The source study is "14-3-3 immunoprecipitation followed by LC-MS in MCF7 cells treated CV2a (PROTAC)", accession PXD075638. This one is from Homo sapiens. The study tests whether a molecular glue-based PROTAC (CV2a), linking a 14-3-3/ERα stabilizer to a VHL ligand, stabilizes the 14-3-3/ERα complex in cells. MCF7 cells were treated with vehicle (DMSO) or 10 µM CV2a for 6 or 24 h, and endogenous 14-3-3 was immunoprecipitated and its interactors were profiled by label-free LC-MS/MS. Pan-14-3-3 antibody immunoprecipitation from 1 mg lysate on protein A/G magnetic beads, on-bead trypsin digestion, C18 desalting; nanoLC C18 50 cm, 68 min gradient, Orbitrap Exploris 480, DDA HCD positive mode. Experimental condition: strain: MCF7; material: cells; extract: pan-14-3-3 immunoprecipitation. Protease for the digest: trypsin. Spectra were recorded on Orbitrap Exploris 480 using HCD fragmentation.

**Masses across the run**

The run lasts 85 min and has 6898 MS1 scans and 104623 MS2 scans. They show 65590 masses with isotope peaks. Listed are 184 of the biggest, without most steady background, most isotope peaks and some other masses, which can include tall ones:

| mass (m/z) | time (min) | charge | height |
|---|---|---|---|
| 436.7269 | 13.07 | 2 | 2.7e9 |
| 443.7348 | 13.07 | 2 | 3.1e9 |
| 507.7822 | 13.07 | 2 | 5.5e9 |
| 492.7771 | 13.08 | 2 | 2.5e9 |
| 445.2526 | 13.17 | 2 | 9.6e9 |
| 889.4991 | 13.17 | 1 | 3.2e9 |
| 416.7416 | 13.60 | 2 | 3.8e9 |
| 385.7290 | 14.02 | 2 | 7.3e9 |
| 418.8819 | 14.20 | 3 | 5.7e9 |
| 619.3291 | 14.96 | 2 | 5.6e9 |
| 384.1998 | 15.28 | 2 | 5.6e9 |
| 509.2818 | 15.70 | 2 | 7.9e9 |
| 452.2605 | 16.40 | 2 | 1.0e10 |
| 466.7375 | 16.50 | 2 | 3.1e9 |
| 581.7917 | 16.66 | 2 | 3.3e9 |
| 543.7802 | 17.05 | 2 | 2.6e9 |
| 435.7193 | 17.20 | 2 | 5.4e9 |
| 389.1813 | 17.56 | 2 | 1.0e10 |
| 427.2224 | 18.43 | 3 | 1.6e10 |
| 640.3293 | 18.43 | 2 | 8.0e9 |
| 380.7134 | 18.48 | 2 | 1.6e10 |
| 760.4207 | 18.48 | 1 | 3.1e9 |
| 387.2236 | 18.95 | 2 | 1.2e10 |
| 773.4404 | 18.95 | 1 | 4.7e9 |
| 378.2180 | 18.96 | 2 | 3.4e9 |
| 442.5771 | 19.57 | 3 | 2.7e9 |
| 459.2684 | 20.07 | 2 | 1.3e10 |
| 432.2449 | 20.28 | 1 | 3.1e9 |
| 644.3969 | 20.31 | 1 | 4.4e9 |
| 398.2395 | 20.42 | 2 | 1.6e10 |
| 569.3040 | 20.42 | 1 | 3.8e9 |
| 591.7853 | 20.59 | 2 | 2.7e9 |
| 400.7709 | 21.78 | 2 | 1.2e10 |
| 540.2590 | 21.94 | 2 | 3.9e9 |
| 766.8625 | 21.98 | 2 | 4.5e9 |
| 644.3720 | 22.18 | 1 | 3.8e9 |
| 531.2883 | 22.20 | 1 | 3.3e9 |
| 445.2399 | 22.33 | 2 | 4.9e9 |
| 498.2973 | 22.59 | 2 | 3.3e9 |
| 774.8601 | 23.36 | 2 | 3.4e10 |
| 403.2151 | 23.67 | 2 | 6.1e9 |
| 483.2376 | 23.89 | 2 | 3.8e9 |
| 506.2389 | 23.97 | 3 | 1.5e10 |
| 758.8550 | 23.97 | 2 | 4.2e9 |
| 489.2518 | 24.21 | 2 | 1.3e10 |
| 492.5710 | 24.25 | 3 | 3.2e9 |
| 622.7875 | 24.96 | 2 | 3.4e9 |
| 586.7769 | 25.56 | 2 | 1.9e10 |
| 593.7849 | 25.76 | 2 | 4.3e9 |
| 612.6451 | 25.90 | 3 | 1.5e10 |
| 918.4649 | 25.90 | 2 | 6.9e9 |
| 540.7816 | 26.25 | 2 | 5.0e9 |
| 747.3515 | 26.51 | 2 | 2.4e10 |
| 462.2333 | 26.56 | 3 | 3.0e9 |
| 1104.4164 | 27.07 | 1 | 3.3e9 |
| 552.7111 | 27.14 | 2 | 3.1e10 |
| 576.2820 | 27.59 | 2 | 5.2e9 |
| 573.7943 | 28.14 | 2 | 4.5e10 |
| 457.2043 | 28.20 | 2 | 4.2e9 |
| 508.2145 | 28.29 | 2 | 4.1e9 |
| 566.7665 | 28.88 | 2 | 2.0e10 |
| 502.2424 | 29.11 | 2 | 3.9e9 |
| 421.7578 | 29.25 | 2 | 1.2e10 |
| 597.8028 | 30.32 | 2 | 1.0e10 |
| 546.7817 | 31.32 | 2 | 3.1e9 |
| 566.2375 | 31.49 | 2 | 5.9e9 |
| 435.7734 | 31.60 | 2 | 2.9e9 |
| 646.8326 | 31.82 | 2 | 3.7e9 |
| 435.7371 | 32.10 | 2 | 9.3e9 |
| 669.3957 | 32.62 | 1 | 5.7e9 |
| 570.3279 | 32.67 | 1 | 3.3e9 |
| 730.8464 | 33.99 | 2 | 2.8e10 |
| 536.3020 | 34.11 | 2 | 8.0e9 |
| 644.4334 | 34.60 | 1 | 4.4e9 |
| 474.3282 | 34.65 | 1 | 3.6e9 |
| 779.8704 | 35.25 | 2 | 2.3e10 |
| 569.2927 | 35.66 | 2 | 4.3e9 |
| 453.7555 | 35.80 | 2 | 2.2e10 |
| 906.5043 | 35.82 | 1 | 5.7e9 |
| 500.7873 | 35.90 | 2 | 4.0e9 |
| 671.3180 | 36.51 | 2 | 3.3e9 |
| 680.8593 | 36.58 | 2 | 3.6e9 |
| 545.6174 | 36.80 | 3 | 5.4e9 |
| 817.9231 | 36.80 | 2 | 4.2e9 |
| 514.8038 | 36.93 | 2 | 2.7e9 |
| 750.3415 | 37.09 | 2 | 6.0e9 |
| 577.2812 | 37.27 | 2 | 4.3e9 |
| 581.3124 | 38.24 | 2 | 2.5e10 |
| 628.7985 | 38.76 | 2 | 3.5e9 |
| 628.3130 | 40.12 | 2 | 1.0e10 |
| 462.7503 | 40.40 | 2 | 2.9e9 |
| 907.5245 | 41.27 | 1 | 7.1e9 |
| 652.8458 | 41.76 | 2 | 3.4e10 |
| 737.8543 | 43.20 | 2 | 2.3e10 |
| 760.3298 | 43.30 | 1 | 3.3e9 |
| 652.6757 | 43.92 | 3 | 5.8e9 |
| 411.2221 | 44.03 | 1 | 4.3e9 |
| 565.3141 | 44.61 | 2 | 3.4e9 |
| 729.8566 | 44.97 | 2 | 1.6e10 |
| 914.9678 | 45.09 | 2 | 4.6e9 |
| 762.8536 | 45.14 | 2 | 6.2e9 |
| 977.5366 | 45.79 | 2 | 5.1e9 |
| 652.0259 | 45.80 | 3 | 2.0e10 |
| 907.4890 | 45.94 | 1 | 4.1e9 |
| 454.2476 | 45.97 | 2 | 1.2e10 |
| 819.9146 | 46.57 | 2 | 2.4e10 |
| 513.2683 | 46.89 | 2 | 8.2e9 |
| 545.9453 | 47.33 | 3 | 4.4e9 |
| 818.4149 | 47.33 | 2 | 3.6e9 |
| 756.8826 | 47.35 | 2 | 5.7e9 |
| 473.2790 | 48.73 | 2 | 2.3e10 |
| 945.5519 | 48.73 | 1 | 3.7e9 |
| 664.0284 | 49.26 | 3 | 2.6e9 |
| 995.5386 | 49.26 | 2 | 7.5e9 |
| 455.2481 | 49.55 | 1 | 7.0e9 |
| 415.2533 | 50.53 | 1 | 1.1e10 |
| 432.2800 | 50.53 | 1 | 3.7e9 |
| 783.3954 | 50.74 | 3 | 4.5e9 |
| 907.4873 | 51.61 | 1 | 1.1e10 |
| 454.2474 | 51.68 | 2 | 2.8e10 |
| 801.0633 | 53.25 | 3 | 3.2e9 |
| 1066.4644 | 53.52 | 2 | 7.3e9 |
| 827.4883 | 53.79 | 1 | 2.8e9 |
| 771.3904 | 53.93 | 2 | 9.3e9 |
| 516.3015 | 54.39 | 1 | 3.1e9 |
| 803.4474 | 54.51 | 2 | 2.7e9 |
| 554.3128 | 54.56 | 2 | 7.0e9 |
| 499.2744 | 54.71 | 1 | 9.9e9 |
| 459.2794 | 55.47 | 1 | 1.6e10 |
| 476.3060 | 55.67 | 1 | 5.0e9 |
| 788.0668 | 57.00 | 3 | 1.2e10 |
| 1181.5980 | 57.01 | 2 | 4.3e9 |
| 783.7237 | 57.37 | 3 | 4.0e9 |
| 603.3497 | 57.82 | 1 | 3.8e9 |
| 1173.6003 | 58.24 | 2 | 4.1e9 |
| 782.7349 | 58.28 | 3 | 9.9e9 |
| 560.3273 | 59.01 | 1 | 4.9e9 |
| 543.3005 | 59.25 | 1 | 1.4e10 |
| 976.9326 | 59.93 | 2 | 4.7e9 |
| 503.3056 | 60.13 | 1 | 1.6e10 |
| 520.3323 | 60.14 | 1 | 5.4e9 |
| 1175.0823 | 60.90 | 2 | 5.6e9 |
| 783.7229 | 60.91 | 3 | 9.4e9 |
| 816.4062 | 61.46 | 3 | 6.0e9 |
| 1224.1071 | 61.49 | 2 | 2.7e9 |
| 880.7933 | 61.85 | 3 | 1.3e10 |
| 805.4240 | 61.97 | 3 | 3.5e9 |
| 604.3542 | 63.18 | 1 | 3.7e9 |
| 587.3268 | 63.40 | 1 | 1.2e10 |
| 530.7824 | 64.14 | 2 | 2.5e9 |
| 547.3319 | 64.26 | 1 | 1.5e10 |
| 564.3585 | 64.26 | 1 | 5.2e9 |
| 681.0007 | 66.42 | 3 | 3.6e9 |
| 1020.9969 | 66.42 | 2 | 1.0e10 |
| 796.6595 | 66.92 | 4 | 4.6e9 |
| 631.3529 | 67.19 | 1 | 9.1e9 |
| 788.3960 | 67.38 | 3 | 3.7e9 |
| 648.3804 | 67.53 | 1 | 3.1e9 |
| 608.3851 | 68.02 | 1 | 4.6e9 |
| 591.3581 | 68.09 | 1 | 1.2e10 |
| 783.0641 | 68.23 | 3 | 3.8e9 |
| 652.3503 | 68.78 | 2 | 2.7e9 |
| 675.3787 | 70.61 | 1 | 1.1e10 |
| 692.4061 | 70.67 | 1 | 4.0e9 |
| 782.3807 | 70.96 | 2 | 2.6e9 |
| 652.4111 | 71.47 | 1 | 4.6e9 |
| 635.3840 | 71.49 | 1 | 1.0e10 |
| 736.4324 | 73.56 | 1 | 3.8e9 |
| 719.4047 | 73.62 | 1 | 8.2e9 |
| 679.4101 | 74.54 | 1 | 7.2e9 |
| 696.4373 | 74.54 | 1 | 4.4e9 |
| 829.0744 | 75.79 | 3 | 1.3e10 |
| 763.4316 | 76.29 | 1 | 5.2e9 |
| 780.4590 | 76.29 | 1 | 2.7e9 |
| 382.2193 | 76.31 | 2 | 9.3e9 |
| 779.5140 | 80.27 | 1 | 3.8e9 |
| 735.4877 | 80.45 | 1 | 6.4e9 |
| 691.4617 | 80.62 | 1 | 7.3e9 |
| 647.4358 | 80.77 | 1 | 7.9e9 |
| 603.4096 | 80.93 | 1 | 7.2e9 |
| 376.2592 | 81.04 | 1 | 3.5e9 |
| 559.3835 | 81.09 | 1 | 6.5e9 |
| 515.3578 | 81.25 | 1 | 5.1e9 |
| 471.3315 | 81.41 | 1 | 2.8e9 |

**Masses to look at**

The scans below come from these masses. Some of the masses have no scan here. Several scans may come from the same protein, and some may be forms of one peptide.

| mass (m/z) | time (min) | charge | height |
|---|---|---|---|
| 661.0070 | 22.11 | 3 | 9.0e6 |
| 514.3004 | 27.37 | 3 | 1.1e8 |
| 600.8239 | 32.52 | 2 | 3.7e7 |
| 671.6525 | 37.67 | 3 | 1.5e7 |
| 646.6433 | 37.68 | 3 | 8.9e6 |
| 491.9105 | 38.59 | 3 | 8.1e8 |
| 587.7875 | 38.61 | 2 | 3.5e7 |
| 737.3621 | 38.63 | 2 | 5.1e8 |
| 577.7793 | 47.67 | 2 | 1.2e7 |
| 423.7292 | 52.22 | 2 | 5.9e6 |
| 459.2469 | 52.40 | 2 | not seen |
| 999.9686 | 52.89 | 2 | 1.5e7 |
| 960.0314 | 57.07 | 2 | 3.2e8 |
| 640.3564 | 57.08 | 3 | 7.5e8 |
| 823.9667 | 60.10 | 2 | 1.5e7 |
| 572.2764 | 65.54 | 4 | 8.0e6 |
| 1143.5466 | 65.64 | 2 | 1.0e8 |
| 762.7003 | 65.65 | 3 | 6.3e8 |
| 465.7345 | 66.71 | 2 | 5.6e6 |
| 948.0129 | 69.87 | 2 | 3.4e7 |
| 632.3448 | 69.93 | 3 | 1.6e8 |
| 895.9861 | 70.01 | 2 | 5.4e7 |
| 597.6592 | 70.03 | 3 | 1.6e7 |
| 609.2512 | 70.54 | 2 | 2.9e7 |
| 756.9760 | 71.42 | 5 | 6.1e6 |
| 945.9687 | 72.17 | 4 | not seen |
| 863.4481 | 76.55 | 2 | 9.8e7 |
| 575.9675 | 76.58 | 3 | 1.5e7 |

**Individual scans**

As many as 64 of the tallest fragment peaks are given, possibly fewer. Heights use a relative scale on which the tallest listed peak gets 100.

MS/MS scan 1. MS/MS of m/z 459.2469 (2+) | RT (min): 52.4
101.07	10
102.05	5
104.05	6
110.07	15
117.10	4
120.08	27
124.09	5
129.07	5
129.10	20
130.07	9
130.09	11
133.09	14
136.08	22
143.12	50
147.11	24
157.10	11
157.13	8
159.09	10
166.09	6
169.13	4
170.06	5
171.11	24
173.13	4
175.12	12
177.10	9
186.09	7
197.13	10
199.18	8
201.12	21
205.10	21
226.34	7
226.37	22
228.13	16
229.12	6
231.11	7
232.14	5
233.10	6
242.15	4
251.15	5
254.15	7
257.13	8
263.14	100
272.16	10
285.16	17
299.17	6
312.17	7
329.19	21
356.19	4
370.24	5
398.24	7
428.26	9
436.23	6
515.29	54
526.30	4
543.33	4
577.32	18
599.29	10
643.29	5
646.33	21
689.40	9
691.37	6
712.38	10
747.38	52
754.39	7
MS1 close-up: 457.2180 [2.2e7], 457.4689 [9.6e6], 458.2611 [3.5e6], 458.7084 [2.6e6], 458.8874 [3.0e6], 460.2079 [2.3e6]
Best candidate: AVTMSVPGR
Confidence: 0.99
Alternative assignments: n/a
Source protein: Myosin-14 (MYH14, Q7Z406)
Peak labels: Imm-M at 104.05, a(2) at 143.12, b(2) at 171.11, y(1) at 175.12, y(2) at 232.14, b(3)-H2O at 254.15, b(3) at 272.16, y(3)-NH3 at 312.17, y(3) at 329.19, y(4) at 428.26, y(5) at 515.29, y(6) at 646.33, y(7) at 747.38

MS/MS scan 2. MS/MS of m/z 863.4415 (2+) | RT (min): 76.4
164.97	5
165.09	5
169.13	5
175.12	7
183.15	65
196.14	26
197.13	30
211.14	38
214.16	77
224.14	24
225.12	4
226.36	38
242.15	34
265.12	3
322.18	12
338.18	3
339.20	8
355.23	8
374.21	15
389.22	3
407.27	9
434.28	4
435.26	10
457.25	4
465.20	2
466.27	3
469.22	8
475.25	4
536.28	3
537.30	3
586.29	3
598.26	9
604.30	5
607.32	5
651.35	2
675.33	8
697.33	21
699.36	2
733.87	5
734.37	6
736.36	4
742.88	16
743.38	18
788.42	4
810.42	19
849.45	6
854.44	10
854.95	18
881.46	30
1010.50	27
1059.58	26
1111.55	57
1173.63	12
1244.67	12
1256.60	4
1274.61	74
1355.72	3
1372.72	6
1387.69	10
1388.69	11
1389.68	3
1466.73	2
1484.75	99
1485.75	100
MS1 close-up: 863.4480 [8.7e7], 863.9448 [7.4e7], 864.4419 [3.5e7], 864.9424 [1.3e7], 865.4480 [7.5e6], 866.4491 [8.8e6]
Best candidate: QLPIYTEAIVEMYR
Confidence: 0.90
Alternative assignments: n/a
Source protein: Myosin-14 (MYH14, Q7Z406)
Peak labels: y(1) at 175.12, int(LP-CO) at 183.15, int(LP) at 211.14, a(2) at 214.16, b(2)-H2O at 224.14, b(2)-NH3 at 225.12, b(2) at 242.15, int(YT) at 265.12, b(3)-NH3 at 322.18, y(2) at 338.18, b(3) at 339.20, int(PIY) at 374.21, b(4)-H2O at 434.28, b(4)-NH3 at 435.26, int(YTEA) at 465.20, y(3) at 469.22, int(PIYT) at 475.25, int(PIYTE) at 604.30, int(PIYTEA) at 675.33, y(5) at 697.33, y(12)-H2O 2+ at 733.87, y(12)-H2O 2+ M+1 at 734.37, y(12) 2+ at 742.88, y(12) 2+ M+1 at 743.38, y(6) at 810.42, p-H2O 2+ at 854.44, y(7) at 881.46, y(8) at 1010.50, y(9) at 1111.55, y(10)-H2O at 1256.60, y(10) at 1274.61, y(11) at 1387.69, y(11) M+1 at 1388.69, y(12)-H2O at 1466.73, y(12) at 1484.75, y(12) M+1 at 1485.75

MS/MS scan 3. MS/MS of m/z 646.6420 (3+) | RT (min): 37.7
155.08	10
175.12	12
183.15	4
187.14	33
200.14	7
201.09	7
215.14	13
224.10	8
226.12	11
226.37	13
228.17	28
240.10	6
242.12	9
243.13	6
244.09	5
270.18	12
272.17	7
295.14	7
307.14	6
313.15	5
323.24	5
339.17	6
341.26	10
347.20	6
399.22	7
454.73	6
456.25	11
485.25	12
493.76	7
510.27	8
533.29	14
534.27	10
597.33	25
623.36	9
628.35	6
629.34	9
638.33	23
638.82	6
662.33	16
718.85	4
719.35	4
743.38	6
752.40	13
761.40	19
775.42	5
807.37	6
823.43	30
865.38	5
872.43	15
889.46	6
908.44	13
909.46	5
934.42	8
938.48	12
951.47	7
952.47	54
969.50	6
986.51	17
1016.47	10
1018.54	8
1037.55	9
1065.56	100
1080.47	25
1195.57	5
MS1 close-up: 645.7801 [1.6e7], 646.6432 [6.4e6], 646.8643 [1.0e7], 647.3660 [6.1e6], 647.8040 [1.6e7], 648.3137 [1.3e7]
Best candidate: GPSAGGGPGSGT(-18.01)SPQVEWTAR
Confidence: 0.35
Alternative assignments: GPSAGGGPGS(-18.01)GTSPQVEWTAR, 0.25; GPSAGGGPGSGTS(-18.01)PQVEWTAR, 0.25; anything else, 0.15
Source protein: Myosin-14 (MYH14, Q7Z406)
Peak labels (best match): b(2) at 155.08, y(1) at 175.12, b(3)-H2O at 224.10, b(3) at 242.12, b(4)-H2O at 295.14, b(4) at 313.15, y(3) at 347.20, y(8)-NH3 2+ at 485.25, y(8) 2+ at 493.76, y(4) at 533.29, y(5) at 662.33, y(14)-H2O 2+ at 718.85, y(14)-H2O 2+ M+1 at 719.35, y(6) at 761.40, b(12) at 865.38, y(7)-NH3 at 872.43, y(7) at 889.46, y(8) at 986.51

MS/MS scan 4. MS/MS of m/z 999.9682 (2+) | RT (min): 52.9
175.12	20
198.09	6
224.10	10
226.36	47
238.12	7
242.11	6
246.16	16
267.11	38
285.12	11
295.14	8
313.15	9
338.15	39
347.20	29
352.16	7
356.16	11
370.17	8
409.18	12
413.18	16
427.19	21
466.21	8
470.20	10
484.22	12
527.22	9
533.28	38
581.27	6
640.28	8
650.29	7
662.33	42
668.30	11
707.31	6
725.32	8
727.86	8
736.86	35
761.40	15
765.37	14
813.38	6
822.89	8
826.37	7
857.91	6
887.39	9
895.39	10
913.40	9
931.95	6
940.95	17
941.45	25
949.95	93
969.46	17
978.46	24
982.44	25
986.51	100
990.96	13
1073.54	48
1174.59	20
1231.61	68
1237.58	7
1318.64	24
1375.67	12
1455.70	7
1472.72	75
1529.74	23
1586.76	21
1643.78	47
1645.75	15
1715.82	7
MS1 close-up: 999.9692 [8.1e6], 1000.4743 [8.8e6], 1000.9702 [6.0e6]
Best candidate: (+43.01)-GPSAGGGPGSGTSPQVEWTAR
Confidence: 0.85
Alternative assignments: anything else, 0.15
Source protein: Myosin-14 (MYH14, Q7Z406)
Peak labels: y(1) at 175.12, b(2) at 198.09, int(PGS-H2O) at 224.10, int(PGS) at 242.11, y(2) at 246.16, b(3)-H2O at 267.11, b(3) at 285.12, int(SPQ-H2O) at 295.14, int(SPQ) at 313.15, b(4)-H2O at 338.15, y(3) at 347.20, b(4) at 356.16, int(PSAGG) at 370.17, b(5) at 413.18, int(PSAGGG) at 427.19, b(6) at 470.20, b(7) at 527.22, y(4) at 533.28, y(5) at 662.33, y(14)-H2O 2+ at 727.86, y(14) 2+ at 736.86, y(6) at 761.40, y(15) 2+ at 765.37, y(17)-H2O 2+ at 813.38, y(18) 2+ at 857.91, y(20)-H2O 2+ at 940.95, y(20)-NH3 2+ at 941.45, y(20) 2+ at 949.95, y(8) at 986.51, p-H2O 2+ at 990.96, y(9) at 1073.54, y(10) at 1174.59, y(11) at 1231.61, y(12) at 1318.64, y(13) at 1375.67, y(14)-NH3 at 1455.70, y(14) at 1472.72, y(15) at 1529.74, y(16) at 1586.76, y(17) at 1643.78

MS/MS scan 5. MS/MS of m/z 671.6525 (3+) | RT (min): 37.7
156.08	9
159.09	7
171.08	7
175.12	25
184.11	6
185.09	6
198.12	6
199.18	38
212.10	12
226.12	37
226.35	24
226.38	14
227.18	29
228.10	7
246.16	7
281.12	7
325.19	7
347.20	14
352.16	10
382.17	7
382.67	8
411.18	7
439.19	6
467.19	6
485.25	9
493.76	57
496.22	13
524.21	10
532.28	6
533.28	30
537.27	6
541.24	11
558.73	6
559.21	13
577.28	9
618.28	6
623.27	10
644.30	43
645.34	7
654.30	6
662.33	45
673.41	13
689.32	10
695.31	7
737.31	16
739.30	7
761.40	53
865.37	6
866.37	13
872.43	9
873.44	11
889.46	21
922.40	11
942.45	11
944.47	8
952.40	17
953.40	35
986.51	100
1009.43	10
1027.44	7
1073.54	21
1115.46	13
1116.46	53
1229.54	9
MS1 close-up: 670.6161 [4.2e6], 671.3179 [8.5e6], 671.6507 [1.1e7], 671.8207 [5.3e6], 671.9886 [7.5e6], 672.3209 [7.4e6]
Relative to scan 4, this peptide measures about 14.01 Da heavier. Shared peaks include that scan's y(1), y(2), y(3), y(4), y(5), y(6), y(8) and y(9). Moved by the same mass: that scan's b(2) to 212.10, b(7) to 541.24.
Best candidate: (+57.02)-GPSAGGGPGSGTSPQVEWTAR
Confidence: 0.60
Alternative assignments: anything else, 0.40
Source protein: Myosin-14 (MYH14, Q7Z406), if the peptide is right
Peak labels: Imm-W at 159.09, y(1) at 175.12, a(2) at 184.11, int(PS) at 185.09, int(PQ-CO) at 198.12, b(2) at 212.10, int(PQ) at 226.12, y(2) at 246.16, b(3)-H2O at 281.12, int(PQV) at 325.19, y(3) at 347.20, b(4)-H2O at 352.16, y(8) 2+ at 493.76, y(4) at 533.28, y(9) 2+ at 537.27, b(7) at 541.24, y(5) at 662.33, b(9) at 695.31, y(6) at 761.40, y(7)-NH3 at 872.43, y(7) at 889.46, b(12)-H2O at 922.40, y(8) at 986.51, b(13)-H2O at 1009.43, b(13) at 1027.44, y(9) at 1073.54

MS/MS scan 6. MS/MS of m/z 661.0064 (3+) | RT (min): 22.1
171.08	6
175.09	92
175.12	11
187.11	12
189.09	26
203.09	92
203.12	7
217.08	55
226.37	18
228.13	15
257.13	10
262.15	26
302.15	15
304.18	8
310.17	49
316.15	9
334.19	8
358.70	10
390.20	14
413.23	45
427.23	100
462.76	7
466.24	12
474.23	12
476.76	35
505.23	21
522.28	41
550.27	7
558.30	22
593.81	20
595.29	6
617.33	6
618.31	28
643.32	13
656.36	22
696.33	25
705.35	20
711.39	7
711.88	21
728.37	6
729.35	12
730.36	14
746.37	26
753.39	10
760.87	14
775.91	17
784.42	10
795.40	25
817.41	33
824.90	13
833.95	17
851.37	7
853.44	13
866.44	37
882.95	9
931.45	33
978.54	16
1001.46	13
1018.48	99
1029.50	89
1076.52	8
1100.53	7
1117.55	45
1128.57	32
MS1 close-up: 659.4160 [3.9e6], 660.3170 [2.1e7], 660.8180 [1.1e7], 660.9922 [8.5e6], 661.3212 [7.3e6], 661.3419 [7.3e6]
Best candidate: RHEVPPHVYAVTEGAYR
Confidence: 0.99
Alternative assignments: n/a
Source protein: Myosin-14 (MYH14, Q7Z406)
Peak labels: y(1) at 175.12, b(5) 2+ at 310.17, int(PHV) at 334.19, b(6) 2+ at 358.70, b(7) 2+ at 427.23, y(4) at 466.24, b(8) 2+ at 476.76, b(4) at 522.28, b(9) 2+ at 558.30, b(10) 2+ at 593.81, y(5) at 595.29, y(6) at 696.33, y(7) at 795.40, b(7) at 853.44, y(8) at 866.44, y(9) at 1029.50, y(10) at 1128.57
Probable co-eluting peptide: AMVSNAQLDNEK [z=2] - b(2) at 203.09, b(3) at 302.15, y(3) at 390.20, y(4) at 505.23, y(5) at 618.31, y(6) at 746.37, y(7) at 817.41, y(8) at 931.45, y(9) at 1018.48, y(10) at 1117.55

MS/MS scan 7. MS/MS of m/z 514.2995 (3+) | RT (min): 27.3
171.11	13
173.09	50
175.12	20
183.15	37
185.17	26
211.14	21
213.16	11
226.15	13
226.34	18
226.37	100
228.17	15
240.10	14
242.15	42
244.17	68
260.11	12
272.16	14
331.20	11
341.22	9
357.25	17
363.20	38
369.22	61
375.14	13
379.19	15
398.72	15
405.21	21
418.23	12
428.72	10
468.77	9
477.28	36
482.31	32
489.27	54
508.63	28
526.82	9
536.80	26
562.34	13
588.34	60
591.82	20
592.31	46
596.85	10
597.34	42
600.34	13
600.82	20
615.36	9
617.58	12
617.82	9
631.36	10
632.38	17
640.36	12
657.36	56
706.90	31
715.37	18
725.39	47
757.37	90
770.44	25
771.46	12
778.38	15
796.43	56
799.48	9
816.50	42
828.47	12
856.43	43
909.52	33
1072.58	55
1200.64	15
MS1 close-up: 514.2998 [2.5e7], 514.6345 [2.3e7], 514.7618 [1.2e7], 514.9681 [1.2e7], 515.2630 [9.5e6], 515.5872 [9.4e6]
Best candidate: KVIQYLAHVASSPK
Confidence: 0.99
Alternative assignments: n/a
Source protein: Myosin-14 (MYH14, Q7Z406)
Peak labels: int(VA) at 171.11, int(VI-CO) at 185.17, b(2)-NH3 at 211.14, int(VI) at 213.16, b(4)-H2O 2+ at 226.15, b(2) at 228.17, int(IQ) at 242.15, y(2) at 244.17, y(3) at 331.20, int(VIQ) at 341.22, y(7) 2+ at 363.20, y(8) 2+ at 398.72, int(IQY) at 405.21, y(4) at 418.23, b(8)-NH3 2+ at 468.77, b(8) 2+ at 477.28, y(5) at 489.27, p-NH3 3+ at 508.63, b(9) 2+ at 526.82, y(10) 2+ at 536.80, b(10) 2+ at 562.34, y(6) at 588.34, y(11)-H2O 2+ at 591.82, y(11)-NH3 2+ at 592.31, b(11)-H2O 2+ at 596.85, b(11)-NH3 2+ at 597.34, y(11) 2+ at 600.82, b(5) at 632.38, b(12)-H2O 2+ at 640.36, y(12) 2+ at 657.36, y(13) 2+ at 706.90, y(7) at 725.39, y(8) at 796.43, b(7)-NH3 at 799.48, b(7) at 816.50, y(9) at 909.52, y(10) at 1072.58, y(11) at 1200.64
Probable co-eluting peptide: TAVC(+57.02)DIPPR [z=2] - b(2) at 173.09, y(1) at 175.12, y(3) at 369.22, y(4) at 482.31, y(6) at 757.37, y(7) at 856.43

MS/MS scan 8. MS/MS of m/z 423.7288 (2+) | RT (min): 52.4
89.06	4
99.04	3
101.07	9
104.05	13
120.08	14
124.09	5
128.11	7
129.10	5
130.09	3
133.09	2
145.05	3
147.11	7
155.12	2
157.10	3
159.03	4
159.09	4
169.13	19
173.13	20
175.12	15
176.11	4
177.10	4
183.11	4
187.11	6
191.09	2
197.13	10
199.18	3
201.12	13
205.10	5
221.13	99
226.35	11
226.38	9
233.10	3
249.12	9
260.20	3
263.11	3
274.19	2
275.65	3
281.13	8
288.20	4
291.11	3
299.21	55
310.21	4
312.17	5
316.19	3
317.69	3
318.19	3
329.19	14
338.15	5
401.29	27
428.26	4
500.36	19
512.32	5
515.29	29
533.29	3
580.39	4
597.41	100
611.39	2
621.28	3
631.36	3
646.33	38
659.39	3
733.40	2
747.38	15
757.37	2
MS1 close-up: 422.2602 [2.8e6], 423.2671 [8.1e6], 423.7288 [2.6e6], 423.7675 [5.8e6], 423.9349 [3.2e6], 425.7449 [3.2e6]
Against scan 1, this peptide measures about 71.04 Da lighter. The peaks in common include scan 1's y(1), y(3), y(4), y(5), y(6) and y(7). Moved by the same mass: scan 1's b(3) to 201.12 (b(2) here).
Best candidate: VTMSVPGR
Confidence: 0.99
Alternative assignments: n/a
Source protein: Myosin-14 (MYH14, Q7Z406)
Peak labels: Imm-M at 104.05, a(2) at 173.13, y(1) at 175.12, b(2)-H2O at 183.11, b(2) at 201.12, y(3)-NH3 at 312.17, y(3) at 329.19, y(4) at 428.26, y(5) at 515.29, y(6) at 646.33, y(7) at 747.38

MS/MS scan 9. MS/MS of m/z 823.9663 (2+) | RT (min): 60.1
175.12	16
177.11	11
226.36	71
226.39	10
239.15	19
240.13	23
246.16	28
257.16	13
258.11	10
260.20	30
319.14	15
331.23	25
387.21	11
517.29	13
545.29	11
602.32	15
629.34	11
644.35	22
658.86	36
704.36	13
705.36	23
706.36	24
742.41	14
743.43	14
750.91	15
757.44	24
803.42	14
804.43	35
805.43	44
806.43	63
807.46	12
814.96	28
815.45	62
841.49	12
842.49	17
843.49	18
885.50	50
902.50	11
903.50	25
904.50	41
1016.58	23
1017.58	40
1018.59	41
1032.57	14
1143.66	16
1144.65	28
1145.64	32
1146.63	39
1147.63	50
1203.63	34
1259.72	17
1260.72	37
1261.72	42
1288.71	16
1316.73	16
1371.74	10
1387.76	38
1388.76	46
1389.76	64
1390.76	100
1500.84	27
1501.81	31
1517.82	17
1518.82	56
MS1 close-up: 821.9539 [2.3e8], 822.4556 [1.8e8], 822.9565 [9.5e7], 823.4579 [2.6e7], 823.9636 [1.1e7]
Best candidate: RMVSAVLQFGNIALK
Confidence: 0.90
Alternative assignments: n/a
Source protein: Myosin-14 (MYH14, Q7Z406)
Peak labels: y(2) at 260.20, int(FGN) at 319.14, y(3) at 331.23, a(5) at 517.29, b(5) at 545.29, b(11) 2+ at 602.32, b(6) at 644.35, b(12) 2+ at 658.86, b(14)-NH3 2+ at 742.41, b(14) 2+ at 750.91, b(7) at 757.44, p-H2O 2+ at 814.96, p-NH3 2+ at 815.45, b(8) at 885.50, b(9) at 1032.57, b(11) at 1203.63, y(12) at 1260.72, y(12) M+1 at 1261.72, b(12) at 1316.73, b(13) at 1387.76, b(13) M+1 at 1388.76, b(13) M+2 at 1389.76, b(13) M+3 at 1390.76, b(14) at 1500.84

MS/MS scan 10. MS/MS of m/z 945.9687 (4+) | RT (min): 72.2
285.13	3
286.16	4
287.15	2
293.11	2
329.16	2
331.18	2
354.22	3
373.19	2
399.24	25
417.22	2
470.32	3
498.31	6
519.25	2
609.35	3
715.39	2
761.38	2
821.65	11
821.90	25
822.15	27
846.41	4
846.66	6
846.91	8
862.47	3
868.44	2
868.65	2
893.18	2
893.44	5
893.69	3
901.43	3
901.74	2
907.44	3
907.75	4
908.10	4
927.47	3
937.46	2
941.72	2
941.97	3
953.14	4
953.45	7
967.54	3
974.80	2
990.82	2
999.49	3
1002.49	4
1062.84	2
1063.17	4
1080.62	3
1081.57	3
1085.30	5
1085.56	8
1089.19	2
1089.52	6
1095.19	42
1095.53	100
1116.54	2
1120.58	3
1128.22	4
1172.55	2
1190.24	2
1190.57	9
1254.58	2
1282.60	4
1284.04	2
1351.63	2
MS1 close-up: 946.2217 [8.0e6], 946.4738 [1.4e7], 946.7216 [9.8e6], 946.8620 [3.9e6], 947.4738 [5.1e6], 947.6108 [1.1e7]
Best candidate: unidentified

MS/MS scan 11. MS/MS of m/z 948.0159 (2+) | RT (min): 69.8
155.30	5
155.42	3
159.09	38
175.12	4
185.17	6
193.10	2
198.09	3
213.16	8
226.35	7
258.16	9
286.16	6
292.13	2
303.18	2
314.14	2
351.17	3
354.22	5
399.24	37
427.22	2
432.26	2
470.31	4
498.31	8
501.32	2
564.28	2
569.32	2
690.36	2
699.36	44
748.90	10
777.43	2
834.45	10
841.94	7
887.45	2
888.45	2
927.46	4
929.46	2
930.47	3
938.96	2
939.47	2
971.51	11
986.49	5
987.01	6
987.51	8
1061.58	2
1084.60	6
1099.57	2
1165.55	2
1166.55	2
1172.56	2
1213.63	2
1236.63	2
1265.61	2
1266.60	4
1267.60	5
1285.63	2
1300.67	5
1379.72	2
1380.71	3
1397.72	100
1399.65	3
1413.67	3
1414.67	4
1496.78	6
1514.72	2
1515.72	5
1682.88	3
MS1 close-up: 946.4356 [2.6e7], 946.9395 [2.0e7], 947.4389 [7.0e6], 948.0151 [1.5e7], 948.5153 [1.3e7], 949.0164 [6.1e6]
Best candidate: LVWVPSELHGFEAAALR
Confidence: 0.99
Alternative assignments: n/a
Source protein: Myosin-14 (MYH14, Q7Z406)
Peak labels: Imm-W at 159.09, y(1) at 175.12, a(2) at 185.17, b(2) at 213.16, int(VW-CO) at 258.16, int(VW) at 286.16, int(PSE) at 314.14, b(3) at 399.24, int(PSEL) at 427.22, a(4) at 470.31, b(4) at 498.31, y(5) at 501.32, int(PSELH) at 564.28, y(13)-H2O 2+ at 690.36, y(13) 2+ at 699.36, y(14) 2+ at 748.90, y(7) at 777.43, y(8) at 834.45, y(15) 2+ at 841.94, y(9) at 971.51, b(9) at 1061.58, y(10) at 1084.60, y(11) at 1213.63, y(12) at 1300.67, y(13)-H2O at 1379.72, y(13)-NH3 at 1380.71, y(13) at 1397.72, y(14) at 1496.78, y(15) at 1682.88

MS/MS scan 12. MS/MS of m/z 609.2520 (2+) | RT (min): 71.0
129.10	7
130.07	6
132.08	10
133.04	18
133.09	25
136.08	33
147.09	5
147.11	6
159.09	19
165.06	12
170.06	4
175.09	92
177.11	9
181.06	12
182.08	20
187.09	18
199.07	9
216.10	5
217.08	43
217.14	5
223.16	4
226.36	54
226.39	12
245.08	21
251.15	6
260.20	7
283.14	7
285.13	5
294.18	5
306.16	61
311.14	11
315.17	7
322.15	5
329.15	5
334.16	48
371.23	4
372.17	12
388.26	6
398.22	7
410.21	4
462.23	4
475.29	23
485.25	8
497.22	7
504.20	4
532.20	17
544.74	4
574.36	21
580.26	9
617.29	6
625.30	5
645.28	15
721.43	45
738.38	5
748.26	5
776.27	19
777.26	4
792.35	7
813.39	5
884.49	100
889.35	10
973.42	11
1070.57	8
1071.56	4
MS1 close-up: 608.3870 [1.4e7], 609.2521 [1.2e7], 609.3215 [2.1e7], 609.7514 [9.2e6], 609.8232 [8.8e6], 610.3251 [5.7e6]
Best candidate: DEC(+57.02)SFHIFY
Confidence: 0.80
Alternative assignments: anything else, 0.20
Source protein: Myosin-14 (MYH14, Q7Z406), if the peptide is right
Peak labels: Imm-C(cam) at 133.04, Imm-Y at 136.08, y(1) at 182.08, a(2) at 217.08, b(2) at 245.08, y(2)-H2O at 311.14, y(2) at 329.15, b(6) at 776.27, y(6) at 813.39, b(7) at 889.35, y(7) at 973.42

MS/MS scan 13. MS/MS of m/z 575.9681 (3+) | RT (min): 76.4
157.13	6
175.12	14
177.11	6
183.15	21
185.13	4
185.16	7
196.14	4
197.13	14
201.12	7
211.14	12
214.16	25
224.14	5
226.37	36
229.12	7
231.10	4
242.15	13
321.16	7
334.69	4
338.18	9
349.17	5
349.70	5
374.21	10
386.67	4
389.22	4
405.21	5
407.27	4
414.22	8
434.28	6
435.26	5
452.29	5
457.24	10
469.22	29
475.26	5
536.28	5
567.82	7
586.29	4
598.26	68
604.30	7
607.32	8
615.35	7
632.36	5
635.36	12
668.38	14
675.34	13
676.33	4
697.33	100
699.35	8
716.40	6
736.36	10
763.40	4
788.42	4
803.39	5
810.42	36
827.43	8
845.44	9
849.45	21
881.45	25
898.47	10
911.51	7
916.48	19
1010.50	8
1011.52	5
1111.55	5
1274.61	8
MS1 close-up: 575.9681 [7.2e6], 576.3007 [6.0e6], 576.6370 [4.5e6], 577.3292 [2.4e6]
The same neutral mass as scan 2, in a different charge state and at about the same time. The peaks in common include scan 2's y(2), y(3), y(5), y(6), y(7), y(8), y(9) and y(10).
Best candidate: QLPIYTEAIVEMYR
Confidence: 0.99
Alternative assignments: n/a
Source protein: Myosin-14 (MYH14, Q7Z406)
Peak labels: int(AI-CO) at 157.13, y(1) at 175.12, int(LP-CO) at 183.15, int(AI) at 185.13, int(VE-CO) at 201.12, int(LP) at 211.14, a(2) at 214.16, b(2)-H2O at 224.14, int(VE) at 229.12, int(TE) at 231.10, b(2) at 242.15, y(2)-NH3 at 321.16, y(2) at 338.18, y(5) 2+ at 349.17, int(PIY) at 374.21, b(4)-H2O at 434.28, b(4)-NH3 at 435.26, b(4) at 452.29, y(3) at 469.22, int(PIYT) at 475.26, y(4) at 598.26, int(PIYTE) at 604.30, b(5) at 615.35, int(PIYTEA) at 675.34, y(5) at 697.33, b(6) at 716.40, y(6) at 810.42, b(7)-H2O at 827.43, b(7) at 845.44, y(7) at 881.45, b(8)-H2O at 898.47, b(8) at 916.48, y(8) at 1010.50, y(9) at 1111.55, y(10) at 1274.61

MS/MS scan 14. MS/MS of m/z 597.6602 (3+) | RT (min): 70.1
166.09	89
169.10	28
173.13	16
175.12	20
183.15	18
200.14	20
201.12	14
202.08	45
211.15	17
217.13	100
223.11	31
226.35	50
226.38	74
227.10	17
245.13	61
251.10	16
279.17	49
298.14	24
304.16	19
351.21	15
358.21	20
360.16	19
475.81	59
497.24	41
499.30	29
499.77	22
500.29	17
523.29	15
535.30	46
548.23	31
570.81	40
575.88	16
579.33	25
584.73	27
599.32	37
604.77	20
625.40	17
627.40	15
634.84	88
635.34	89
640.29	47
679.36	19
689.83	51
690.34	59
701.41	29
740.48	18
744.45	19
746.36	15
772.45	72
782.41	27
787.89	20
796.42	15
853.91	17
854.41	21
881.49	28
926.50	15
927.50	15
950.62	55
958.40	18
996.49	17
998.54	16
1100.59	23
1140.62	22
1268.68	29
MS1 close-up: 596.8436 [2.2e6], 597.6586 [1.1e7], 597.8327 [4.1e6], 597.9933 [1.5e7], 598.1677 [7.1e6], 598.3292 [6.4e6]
Best candidate: APPRPGPVPEAAQPFLF
Confidence: 0.99
Alternative assignments: n/a
Source protein: Myosin-14 (MYH14, Q7Z406)
Peak labels: y(1) at 166.09, b(2) at 169.10, y(2) at 279.17, int(PEA) at 298.14, int(PFL) at 358.21, int(PEAAQ) at 497.24, b(10) 2+ at 499.77, y(4) at 523.29, b(11) 2+ at 535.30, b(12) 2+ at 570.81, b(13) 2+ at 634.84, b(13) 2+ M+1 at 635.34, a(8) at 744.45, b(8) at 772.45, b(10) at 998.54, y(10)-H2O at 1100.59, b(12) at 1140.62, b(13) at 1268.68

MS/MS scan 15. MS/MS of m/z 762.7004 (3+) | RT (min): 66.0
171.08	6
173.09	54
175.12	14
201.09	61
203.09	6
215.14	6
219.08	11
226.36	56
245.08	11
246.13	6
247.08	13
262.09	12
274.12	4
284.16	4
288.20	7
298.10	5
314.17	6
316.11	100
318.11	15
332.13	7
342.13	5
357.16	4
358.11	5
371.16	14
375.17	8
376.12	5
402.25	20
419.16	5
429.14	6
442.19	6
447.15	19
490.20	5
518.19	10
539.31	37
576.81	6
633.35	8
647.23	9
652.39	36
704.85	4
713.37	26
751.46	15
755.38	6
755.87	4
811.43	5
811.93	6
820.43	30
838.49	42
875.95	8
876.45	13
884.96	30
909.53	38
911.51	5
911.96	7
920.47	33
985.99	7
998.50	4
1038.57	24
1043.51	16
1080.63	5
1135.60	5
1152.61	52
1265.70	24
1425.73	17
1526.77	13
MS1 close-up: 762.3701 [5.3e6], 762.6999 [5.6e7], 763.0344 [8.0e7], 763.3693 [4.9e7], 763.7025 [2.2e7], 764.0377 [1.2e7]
Best candidate: AEDMAELTC(+57.02)LNEASVLHNLR
Confidence: 0.99
Alternative assignments: n/a
Source protein: Myosin-14 (MYH14, Q7Z406)
Peak labels: a(2) at 173.09, y(1) at 175.12, b(2) at 201.09, int(MA) at 203.09, int(LT) at 215.14, int(DM-CO) at 219.08, int(ED) at 245.08, int(C(+57.02)L-CO) at 246.13, int(DM) at 247.08, int(TC(+57.02)) at 262.09, int(C(+57.02)L) at 274.12, y(2) at 288.20, b(3)-H2O at 298.10, int(AEL) at 314.17, b(3) at 316.11, int(DMA) at 318.11, int(MAE) at 332.13, int(LTC(+57.02)-H2O) at 357.16, int(EDM-H2O) at 358.11, int(LTC(+57.02)) at 375.17, int(EDM) at 376.12, y(3) at 402.25, a(4) at 419.16, b(4) at 447.15, a(5) at 490.20, b(5) at 518.19, y(4) at 539.31, y(10) 2+ at 576.81, y(11) 2+ at 633.35, b(6) at 647.23, y(5) at 652.39, y(12)-NH3 2+ at 704.85, y(12) 2+ at 713.37, y(6) at 751.46, y(13)-NH3 2+ at 755.38, y(14)-H2O 2+ at 811.43, y(14)-NH3 2+ at 811.93, y(14) 2+ at 820.43, y(7) at 838.49, y(15)-H2O 2+ at 875.95, y(15)-NH3 2+ at 876.45, y(15) 2+ at 884.96, y(8) at 909.53, y(16)-NH3 2+ at 911.96, y(16) 2+ at 920.47, y(17) 2+ at 985.99, y(9) at 1038.57, y(18) 2+ at 1043.51, y(10) at 1152.61, y(11) at 1265.70, y(12) at 1425.73, y(13) at 1526.77

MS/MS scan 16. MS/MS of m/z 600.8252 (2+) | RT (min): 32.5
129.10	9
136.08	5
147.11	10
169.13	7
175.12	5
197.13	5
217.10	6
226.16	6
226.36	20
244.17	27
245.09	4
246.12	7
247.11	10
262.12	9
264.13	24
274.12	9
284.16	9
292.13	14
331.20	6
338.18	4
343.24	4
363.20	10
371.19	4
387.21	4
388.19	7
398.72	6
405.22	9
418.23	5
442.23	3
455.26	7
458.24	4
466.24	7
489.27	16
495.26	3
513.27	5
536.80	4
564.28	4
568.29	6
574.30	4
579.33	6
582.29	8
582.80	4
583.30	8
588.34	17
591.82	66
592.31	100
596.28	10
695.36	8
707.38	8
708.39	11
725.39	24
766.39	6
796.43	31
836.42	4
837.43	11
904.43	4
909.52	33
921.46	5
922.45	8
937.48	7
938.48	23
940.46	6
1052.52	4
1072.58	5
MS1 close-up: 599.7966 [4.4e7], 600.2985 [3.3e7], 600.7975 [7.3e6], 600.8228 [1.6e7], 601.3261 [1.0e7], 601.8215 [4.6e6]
Relative to scan 7, the neutral mass is about 340.24 Da lighter. The peaks in common include that scan's y(6), y(7), y(7) 2+, y(8), y(8) 2+, y(9), y(10) and y(10) 2+.
Best candidate: QYLAHVASSPK
Confidence: 0.99
Alternative assignments: n/a
Source protein: Myosin-14 (MYH14, Q7Z406)
Peak labels: y(1)-H2O at 129.10, Imm-Y at 136.08, y(1) at 147.11, y(2)-H2O at 226.16, y(2) at 244.17, a(2) at 264.13, b(2)-H2O at 274.12, b(2) at 292.13, y(3) at 331.20, y(7) 2+ at 363.20, b(3)-H2O at 387.21, b(3)-NH3 at 388.19, y(8) 2+ at 398.72, b(3) at 405.22, y(4) at 418.23, y(9) 2+ at 455.26, b(4)-H2O at 458.24, y(5) at 489.27, y(10) 2+ at 536.80, y(6) at 588.34, p-H2O 2+ at 591.82, p-NH3 2+ at 592.31, b(5)-NH3 at 596.28, b(6)-NH3 at 695.36, y(7)-H2O at 707.38, y(7) at 725.39, b(7)-NH3 at 766.39, y(8) at 796.43, y(9) at 909.52, b(9)-NH3 at 940.46, y(10) at 1072.58

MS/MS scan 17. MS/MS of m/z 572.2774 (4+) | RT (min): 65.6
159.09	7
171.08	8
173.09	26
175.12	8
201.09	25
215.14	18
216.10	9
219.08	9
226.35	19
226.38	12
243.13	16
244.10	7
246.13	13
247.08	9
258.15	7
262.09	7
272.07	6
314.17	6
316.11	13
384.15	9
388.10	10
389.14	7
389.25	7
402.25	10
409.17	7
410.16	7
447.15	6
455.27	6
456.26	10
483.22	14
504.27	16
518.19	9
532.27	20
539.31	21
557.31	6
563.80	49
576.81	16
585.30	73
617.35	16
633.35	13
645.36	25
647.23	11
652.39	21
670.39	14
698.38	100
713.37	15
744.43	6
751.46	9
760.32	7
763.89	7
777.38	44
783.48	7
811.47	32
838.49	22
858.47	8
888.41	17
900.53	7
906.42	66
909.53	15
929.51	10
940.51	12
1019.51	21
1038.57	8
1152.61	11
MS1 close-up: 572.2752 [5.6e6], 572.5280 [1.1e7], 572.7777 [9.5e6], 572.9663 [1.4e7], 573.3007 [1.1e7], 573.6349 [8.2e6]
Same neutral mass as scan 15, at another charge and at about the same time. Recurring here: that scan's y(6), y(7), y(8), y(9), y(10), y(10) 2+, y(11) 2+ and y(12) 2+.
Best candidate: AEDMAELTC(+57.02)LNEASVLHNLR
Confidence: 0.99
Alternative assignments: n/a
Source protein: Myosin-14 (MYH14, Q7Z406)
Peak labels: a(2) at 173.09, y(1) at 175.12, b(2) at 201.09, int(ASV) at 258.15, int(AEL) at 314.17, b(3) at 316.11, y(3) at 402.25, b(4) at 447.15, y(8) 2+ at 455.27, b(5) at 518.19, y(4) at 539.31, y(10) 2+ at 576.81, y(11) 2+ at 633.35, b(6) at 647.23, y(5) at 652.39, y(12) 2+ at 713.37, y(6) at 751.46, b(7) at 760.32, y(13) 2+ at 763.89, y(7) at 838.49, y(8) at 909.53, y(9) at 1038.57, y(10) at 1152.61
Probable co-eluting peptide: RAVEELLEC(+57.02)LDLEK [z=3] - b(4) at 456.26, y(4) at 504.27, b(5) at 585.30, y(5) at 617.35, b(6) at 698.38, y(6) at 777.38, b(7) at 811.47, y(7) at 906.42, b(8) at 940.51, y(8) at 1019.51

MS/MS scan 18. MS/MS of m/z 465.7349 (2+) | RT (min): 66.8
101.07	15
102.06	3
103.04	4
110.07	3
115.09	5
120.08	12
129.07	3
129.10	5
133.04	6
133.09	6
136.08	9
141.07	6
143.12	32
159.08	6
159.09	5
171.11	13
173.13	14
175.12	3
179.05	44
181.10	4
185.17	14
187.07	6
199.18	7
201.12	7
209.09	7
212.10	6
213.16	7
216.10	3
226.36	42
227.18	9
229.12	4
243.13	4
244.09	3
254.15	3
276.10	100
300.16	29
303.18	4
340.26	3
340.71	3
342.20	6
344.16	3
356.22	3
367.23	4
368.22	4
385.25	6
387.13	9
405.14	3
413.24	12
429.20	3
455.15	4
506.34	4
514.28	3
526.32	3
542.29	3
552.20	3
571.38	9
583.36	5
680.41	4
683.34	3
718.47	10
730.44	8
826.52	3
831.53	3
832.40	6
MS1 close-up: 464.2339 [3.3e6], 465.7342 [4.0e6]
Best candidate: ADLLLEPC(+57.02)
Confidence: 0.99
Alternative assignments: n/a
Source protein: Myosin-14 (MYH14, Q7Z406)
Peak labels: Imm-E at 102.06, Imm-C(cam) at 133.04, a(2) at 159.08, y(1) at 179.05, b(2) at 187.07, y(2) at 276.10, b(3) at 300.16, int(LLL) at 340.26, int(DLL) at 342.20, int(LLE) at 356.22, a(4) at 385.25, y(3)-H2O at 387.13, y(3) at 405.14, b(4) at 413.24, b(5) at 526.32

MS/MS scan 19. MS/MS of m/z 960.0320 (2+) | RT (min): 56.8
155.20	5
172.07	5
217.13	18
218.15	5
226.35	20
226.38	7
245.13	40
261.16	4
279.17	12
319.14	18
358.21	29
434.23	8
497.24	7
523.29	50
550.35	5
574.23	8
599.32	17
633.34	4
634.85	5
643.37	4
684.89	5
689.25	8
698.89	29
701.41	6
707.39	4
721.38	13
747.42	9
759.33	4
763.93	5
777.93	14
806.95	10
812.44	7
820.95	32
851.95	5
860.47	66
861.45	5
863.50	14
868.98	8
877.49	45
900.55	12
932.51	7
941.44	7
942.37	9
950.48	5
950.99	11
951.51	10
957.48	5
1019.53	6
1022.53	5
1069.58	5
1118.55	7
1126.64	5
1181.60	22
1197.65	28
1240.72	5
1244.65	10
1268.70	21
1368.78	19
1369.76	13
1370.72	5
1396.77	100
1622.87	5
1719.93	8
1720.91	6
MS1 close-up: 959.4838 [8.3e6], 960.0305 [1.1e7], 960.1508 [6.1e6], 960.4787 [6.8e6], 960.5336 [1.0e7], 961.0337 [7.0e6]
Relative to scan 14, the neutral mass is about 128.09 Da heavier. The peaks in common include that scan's y(2) and y(4). Shifted by that mass, divided by the ion's charge: scan 14's b(8) to 900.55 (b(9) here), b(10) to 1126.64 (b(11) here), b(12) to 1268.70 (b(13) here), b(13) to 1396.77 (b(14) here), b(13) 2+ to 698.89 (b(14) 2+ here).
Best candidate: KAPPRPGPVPEAAQPFLF
Confidence: 0.99
Alternative assignments: n/a
Source protein: Myosin-14 (MYH14, Q7Z406)
Peak labels: int(PF-CO) at 217.13, int(PF) at 245.13, y(2)-H2O at 261.16, y(2) at 279.17, int(PFL) at 358.21, int(PEAAQ) at 497.24, y(4) at 523.29, b(5) at 550.35, b(14) 2+ at 698.89, b(15) 2+ at 747.42, b(16)-NH3 2+ at 812.44, b(16) 2+ at 820.95, y(16)-NH3 2+ at 851.95, y(16) 2+ at 860.47, b(17)-NH3 2+ at 868.98, b(17) 2+ at 877.49, b(9) at 900.55, y(9) at 1019.53, b(11) at 1126.64, a(13) at 1240.72, b(13) at 1268.70, a(14) at 1368.78, b(14) at 1396.77, y(15) at 1622.87, y(16) at 1719.93

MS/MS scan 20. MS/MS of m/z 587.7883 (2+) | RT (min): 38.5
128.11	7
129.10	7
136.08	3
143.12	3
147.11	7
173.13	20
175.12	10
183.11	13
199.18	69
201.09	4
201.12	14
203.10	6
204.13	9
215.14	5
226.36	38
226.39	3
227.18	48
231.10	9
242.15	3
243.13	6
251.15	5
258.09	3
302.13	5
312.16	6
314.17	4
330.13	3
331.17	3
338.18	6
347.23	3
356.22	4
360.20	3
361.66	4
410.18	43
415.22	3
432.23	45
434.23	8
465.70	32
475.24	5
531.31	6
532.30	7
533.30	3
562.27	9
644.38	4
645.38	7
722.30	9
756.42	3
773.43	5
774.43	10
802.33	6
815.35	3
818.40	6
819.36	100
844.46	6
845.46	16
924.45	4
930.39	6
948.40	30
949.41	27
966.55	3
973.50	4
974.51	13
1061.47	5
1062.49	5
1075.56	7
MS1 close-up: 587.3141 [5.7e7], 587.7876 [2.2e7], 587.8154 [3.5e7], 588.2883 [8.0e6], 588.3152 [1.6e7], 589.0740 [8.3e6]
Best candidate: LLEPC(+57.02)SHYR
Confidence: 0.99
Alternative assignments: n/a
Source protein: Myosin-14 (MYH14, Q7Z406)
Peak labels: Imm-Y at 136.08, y(1) at 175.12, a(2) at 199.18, int(LE-CO) at 215.14, b(2) at 227.18, int(LE) at 243.13, int(PC(+57.02)) at 258.09, y(2) at 338.18, b(3) at 356.22, y(5) 2+ at 361.66, y(6) 2+ at 410.18, y(7)-H2O 2+ at 465.70, y(3) at 475.24, y(4) at 562.27, y(5) at 722.30, y(6)-NH3 at 802.33, y(6) at 819.36, y(7)-H2O at 930.39, y(7) at 948.40

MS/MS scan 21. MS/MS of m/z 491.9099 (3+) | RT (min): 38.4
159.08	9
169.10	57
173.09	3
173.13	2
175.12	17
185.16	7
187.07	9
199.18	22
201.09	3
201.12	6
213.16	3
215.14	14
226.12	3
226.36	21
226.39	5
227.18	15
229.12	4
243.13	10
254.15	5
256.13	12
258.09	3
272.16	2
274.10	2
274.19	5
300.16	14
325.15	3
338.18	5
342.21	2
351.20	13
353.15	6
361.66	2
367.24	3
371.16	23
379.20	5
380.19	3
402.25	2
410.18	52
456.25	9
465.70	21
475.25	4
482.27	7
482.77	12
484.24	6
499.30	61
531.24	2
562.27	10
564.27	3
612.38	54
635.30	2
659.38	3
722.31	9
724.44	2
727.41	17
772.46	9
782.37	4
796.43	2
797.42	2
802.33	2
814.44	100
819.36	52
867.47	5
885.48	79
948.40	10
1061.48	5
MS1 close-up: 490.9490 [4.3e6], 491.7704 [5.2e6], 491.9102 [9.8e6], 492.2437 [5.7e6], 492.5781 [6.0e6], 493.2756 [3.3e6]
Relative to scan 20, the neutral mass is about 299.15 Da heavier. The two peak together, so the shorter may have broken off the longer in the ion source. The peaks in common include that scan's y(1), y(2), y(4), y(5), y(5) 2+, y(6), y(6) 2+ and y(7).
Best candidate: ADLLLEPC(+57.02)SHYR
Confidence: 0.99
Alternative assignments: n/a
Source protein: Myosin-14 (MYH14, Q7Z406)
Peak labels: a(2) at 159.08, y(1) at 175.12, b(2) at 187.07, a(3) at 272.16, b(3) at 300.16, y(2) at 338.18, y(5)-NH3 2+ at 353.15, y(5) 2+ at 361.66, y(6) 2+ at 410.18, y(7)-H2O 2+ at 465.70, y(8) 2+ at 531.24, y(4) at 562.27, y(5) at 722.31, y(6)-NH3 at 802.33, y(6) at 819.36, y(7) at 948.40, y(8) at 1061.48

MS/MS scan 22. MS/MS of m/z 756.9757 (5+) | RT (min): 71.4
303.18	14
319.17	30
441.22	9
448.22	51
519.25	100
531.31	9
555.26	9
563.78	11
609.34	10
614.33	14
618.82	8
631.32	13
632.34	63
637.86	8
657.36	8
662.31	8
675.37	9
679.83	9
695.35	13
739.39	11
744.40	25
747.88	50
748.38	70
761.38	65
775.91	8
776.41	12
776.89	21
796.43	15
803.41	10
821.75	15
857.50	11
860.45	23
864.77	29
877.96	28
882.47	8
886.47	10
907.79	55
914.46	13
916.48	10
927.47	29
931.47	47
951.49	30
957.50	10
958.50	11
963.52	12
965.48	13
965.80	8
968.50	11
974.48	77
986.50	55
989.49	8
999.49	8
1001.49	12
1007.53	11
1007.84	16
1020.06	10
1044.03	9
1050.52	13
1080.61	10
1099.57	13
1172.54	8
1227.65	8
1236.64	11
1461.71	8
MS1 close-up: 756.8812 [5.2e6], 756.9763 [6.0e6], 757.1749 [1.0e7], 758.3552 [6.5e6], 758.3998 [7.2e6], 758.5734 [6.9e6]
Best candidate: RLVWVPSELHGFEAAALRDEGEEEAEVELAESGR
Confidence: 0.90
Alternative assignments: n/a
Source protein: Myosin-14 (MYH14, Q7Z406)
Peak labels: y(3) at 319.17, y(4) at 448.22, y(5) at 519.25, b(10) 2+ at 609.34, y(6)-H2O at 614.33, y(6) at 632.34, b(11) 2+ at 637.86, y(7) at 761.38, b(13) 2+ at 775.91, b(13) 2+ M+1 at 776.41, b(22) 3+ at 821.75, y(8) at 860.45, b(23) 3+ at 864.77, b(16) 2+ at 882.47, b(24) 3+ at 907.79, b(25) 3+ at 931.47, b(26) 3+ at 974.48, y(9) at 989.49, b(28) 3+ at 1050.52, b(9) at 1080.61, y(11)-NH3 at 1172.54

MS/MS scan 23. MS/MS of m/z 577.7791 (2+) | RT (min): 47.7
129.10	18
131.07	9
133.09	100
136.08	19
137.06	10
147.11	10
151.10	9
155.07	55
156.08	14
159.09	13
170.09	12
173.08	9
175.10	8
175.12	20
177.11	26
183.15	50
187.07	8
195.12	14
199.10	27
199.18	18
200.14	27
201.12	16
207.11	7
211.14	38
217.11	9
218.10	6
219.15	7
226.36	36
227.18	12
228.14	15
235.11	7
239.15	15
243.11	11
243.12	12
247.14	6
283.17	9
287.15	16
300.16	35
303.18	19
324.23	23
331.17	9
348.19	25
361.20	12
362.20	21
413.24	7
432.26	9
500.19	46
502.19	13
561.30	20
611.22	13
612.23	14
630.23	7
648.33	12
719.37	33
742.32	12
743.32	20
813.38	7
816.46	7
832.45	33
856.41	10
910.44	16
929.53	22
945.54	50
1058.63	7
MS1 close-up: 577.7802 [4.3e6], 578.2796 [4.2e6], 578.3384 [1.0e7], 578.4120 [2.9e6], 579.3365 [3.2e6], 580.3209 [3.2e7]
Relative to scan 18, the neutral mass is about 224.09 Da heavier. The peaks in common include scan 18's b(2), b(3) and b(4). Shifted by that mass: scan 18's y(2) to 500.19 (y(4) here).
Best candidate: ADLLLEPC(+57.02)SH
Confidence: 0.85
Alternative assignments: anything else, 0.15
Source protein: Myosin-14 (MYH14, Q7Z406)
Peak labels: y(1) at 156.08, b(2) at 187.07, y(2) at 243.11, b(3) at 300.16, b(4) at 413.24, y(4) at 500.19, y(5)-H2O at 611.22, y(6) at 742.32

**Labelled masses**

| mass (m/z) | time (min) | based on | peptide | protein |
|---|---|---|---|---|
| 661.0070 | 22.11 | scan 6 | RHEVPPHVYAVTEGAYR | MYH14 |
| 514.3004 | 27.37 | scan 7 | KVIQYLAHVASSPK | MYH14 |
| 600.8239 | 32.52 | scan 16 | QYLAHVASSPK | MYH14 |
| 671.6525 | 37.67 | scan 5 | (+57.02)-GPSAGGGPGSGTSPQVEWTAR (uncertain) | MYH14, if the peptide is right |
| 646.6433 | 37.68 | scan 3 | GPSAGGGPGSGT(-18.01)SPQVEWTAR (site uncertain) | MYH14 |
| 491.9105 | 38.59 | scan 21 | ADLLLEPC(+57.02)SHYR | MYH14 |
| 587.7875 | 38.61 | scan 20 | LLEPC(+57.02)SHYR | MYH14 |
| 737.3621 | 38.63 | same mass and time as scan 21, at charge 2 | ADLLLEPC(+57.02)SHYR | MYH14 |
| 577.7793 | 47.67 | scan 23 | ADLLLEPC(+57.02)SH | MYH14 |
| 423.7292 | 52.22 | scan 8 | VTMSVPGR | MYH14 |
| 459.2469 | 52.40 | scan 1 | AVTMSVPGR | MYH14 |
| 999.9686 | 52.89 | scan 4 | (+43.01)-GPSAGGGPGSGTSPQVEWTAR | MYH14 |
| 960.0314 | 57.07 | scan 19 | KAPPRPGPVPEAAQPFLF | MYH14 |
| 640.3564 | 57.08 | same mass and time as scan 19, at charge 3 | KAPPRPGPVPEAAQPFLF | MYH14 |
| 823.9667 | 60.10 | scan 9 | RMVSAVLQFGNIALK | MYH14 |
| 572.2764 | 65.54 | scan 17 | AEDMAELTC(+57.02)LNEASVLHNLR | MYH14 |
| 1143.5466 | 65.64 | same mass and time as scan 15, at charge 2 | AEDMAELTC(+57.02)LNEASVLHNLR | MYH14 |
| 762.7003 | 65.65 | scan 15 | AEDMAELTC(+57.02)LNEASVLHNLR | MYH14 |
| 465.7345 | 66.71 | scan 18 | ADLLLEPC(+57.02) | MYH14 |
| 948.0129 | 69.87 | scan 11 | LVWVPSELHGFEAAALR | MYH14 |
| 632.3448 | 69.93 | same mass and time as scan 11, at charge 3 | LVWVPSELHGFEAAALR | MYH14 |
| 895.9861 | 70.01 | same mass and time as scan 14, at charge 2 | APPRPGPVPEAAQPFLF | MYH14 |
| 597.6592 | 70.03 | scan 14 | APPRPGPVPEAAQPFLF | MYH14 |
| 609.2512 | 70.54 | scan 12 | DEC(+57.02)SFHIFY (uncertain) | MYH14, if the peptide is right |
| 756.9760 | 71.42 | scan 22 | RLVWVPSELHGFEAAALRDEGEEEAEVELAESGR | MYH14 |
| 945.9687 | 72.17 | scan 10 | no label | - |
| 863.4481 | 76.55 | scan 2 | QLPIYTEAIVEMYR | MYH14 |
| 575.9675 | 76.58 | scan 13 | QLPIYTEAIVEMYR | MYH14 |

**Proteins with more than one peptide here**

- Scans 1, 2, 3, 4, 6, 7, 8, 9, 11, 13, 14, 15, 16, 17, 18, 19, 20, 21, 22 and 23: 17 peptides of Myosin-14 (MYH14, Q7Z406). These scans cover residues 3-29, 33-87, 107-126, 150-163, 167-183, 210-223, 317-328 and 367-381 of its 1995 residues. Scans 5 and 12 may belong here too.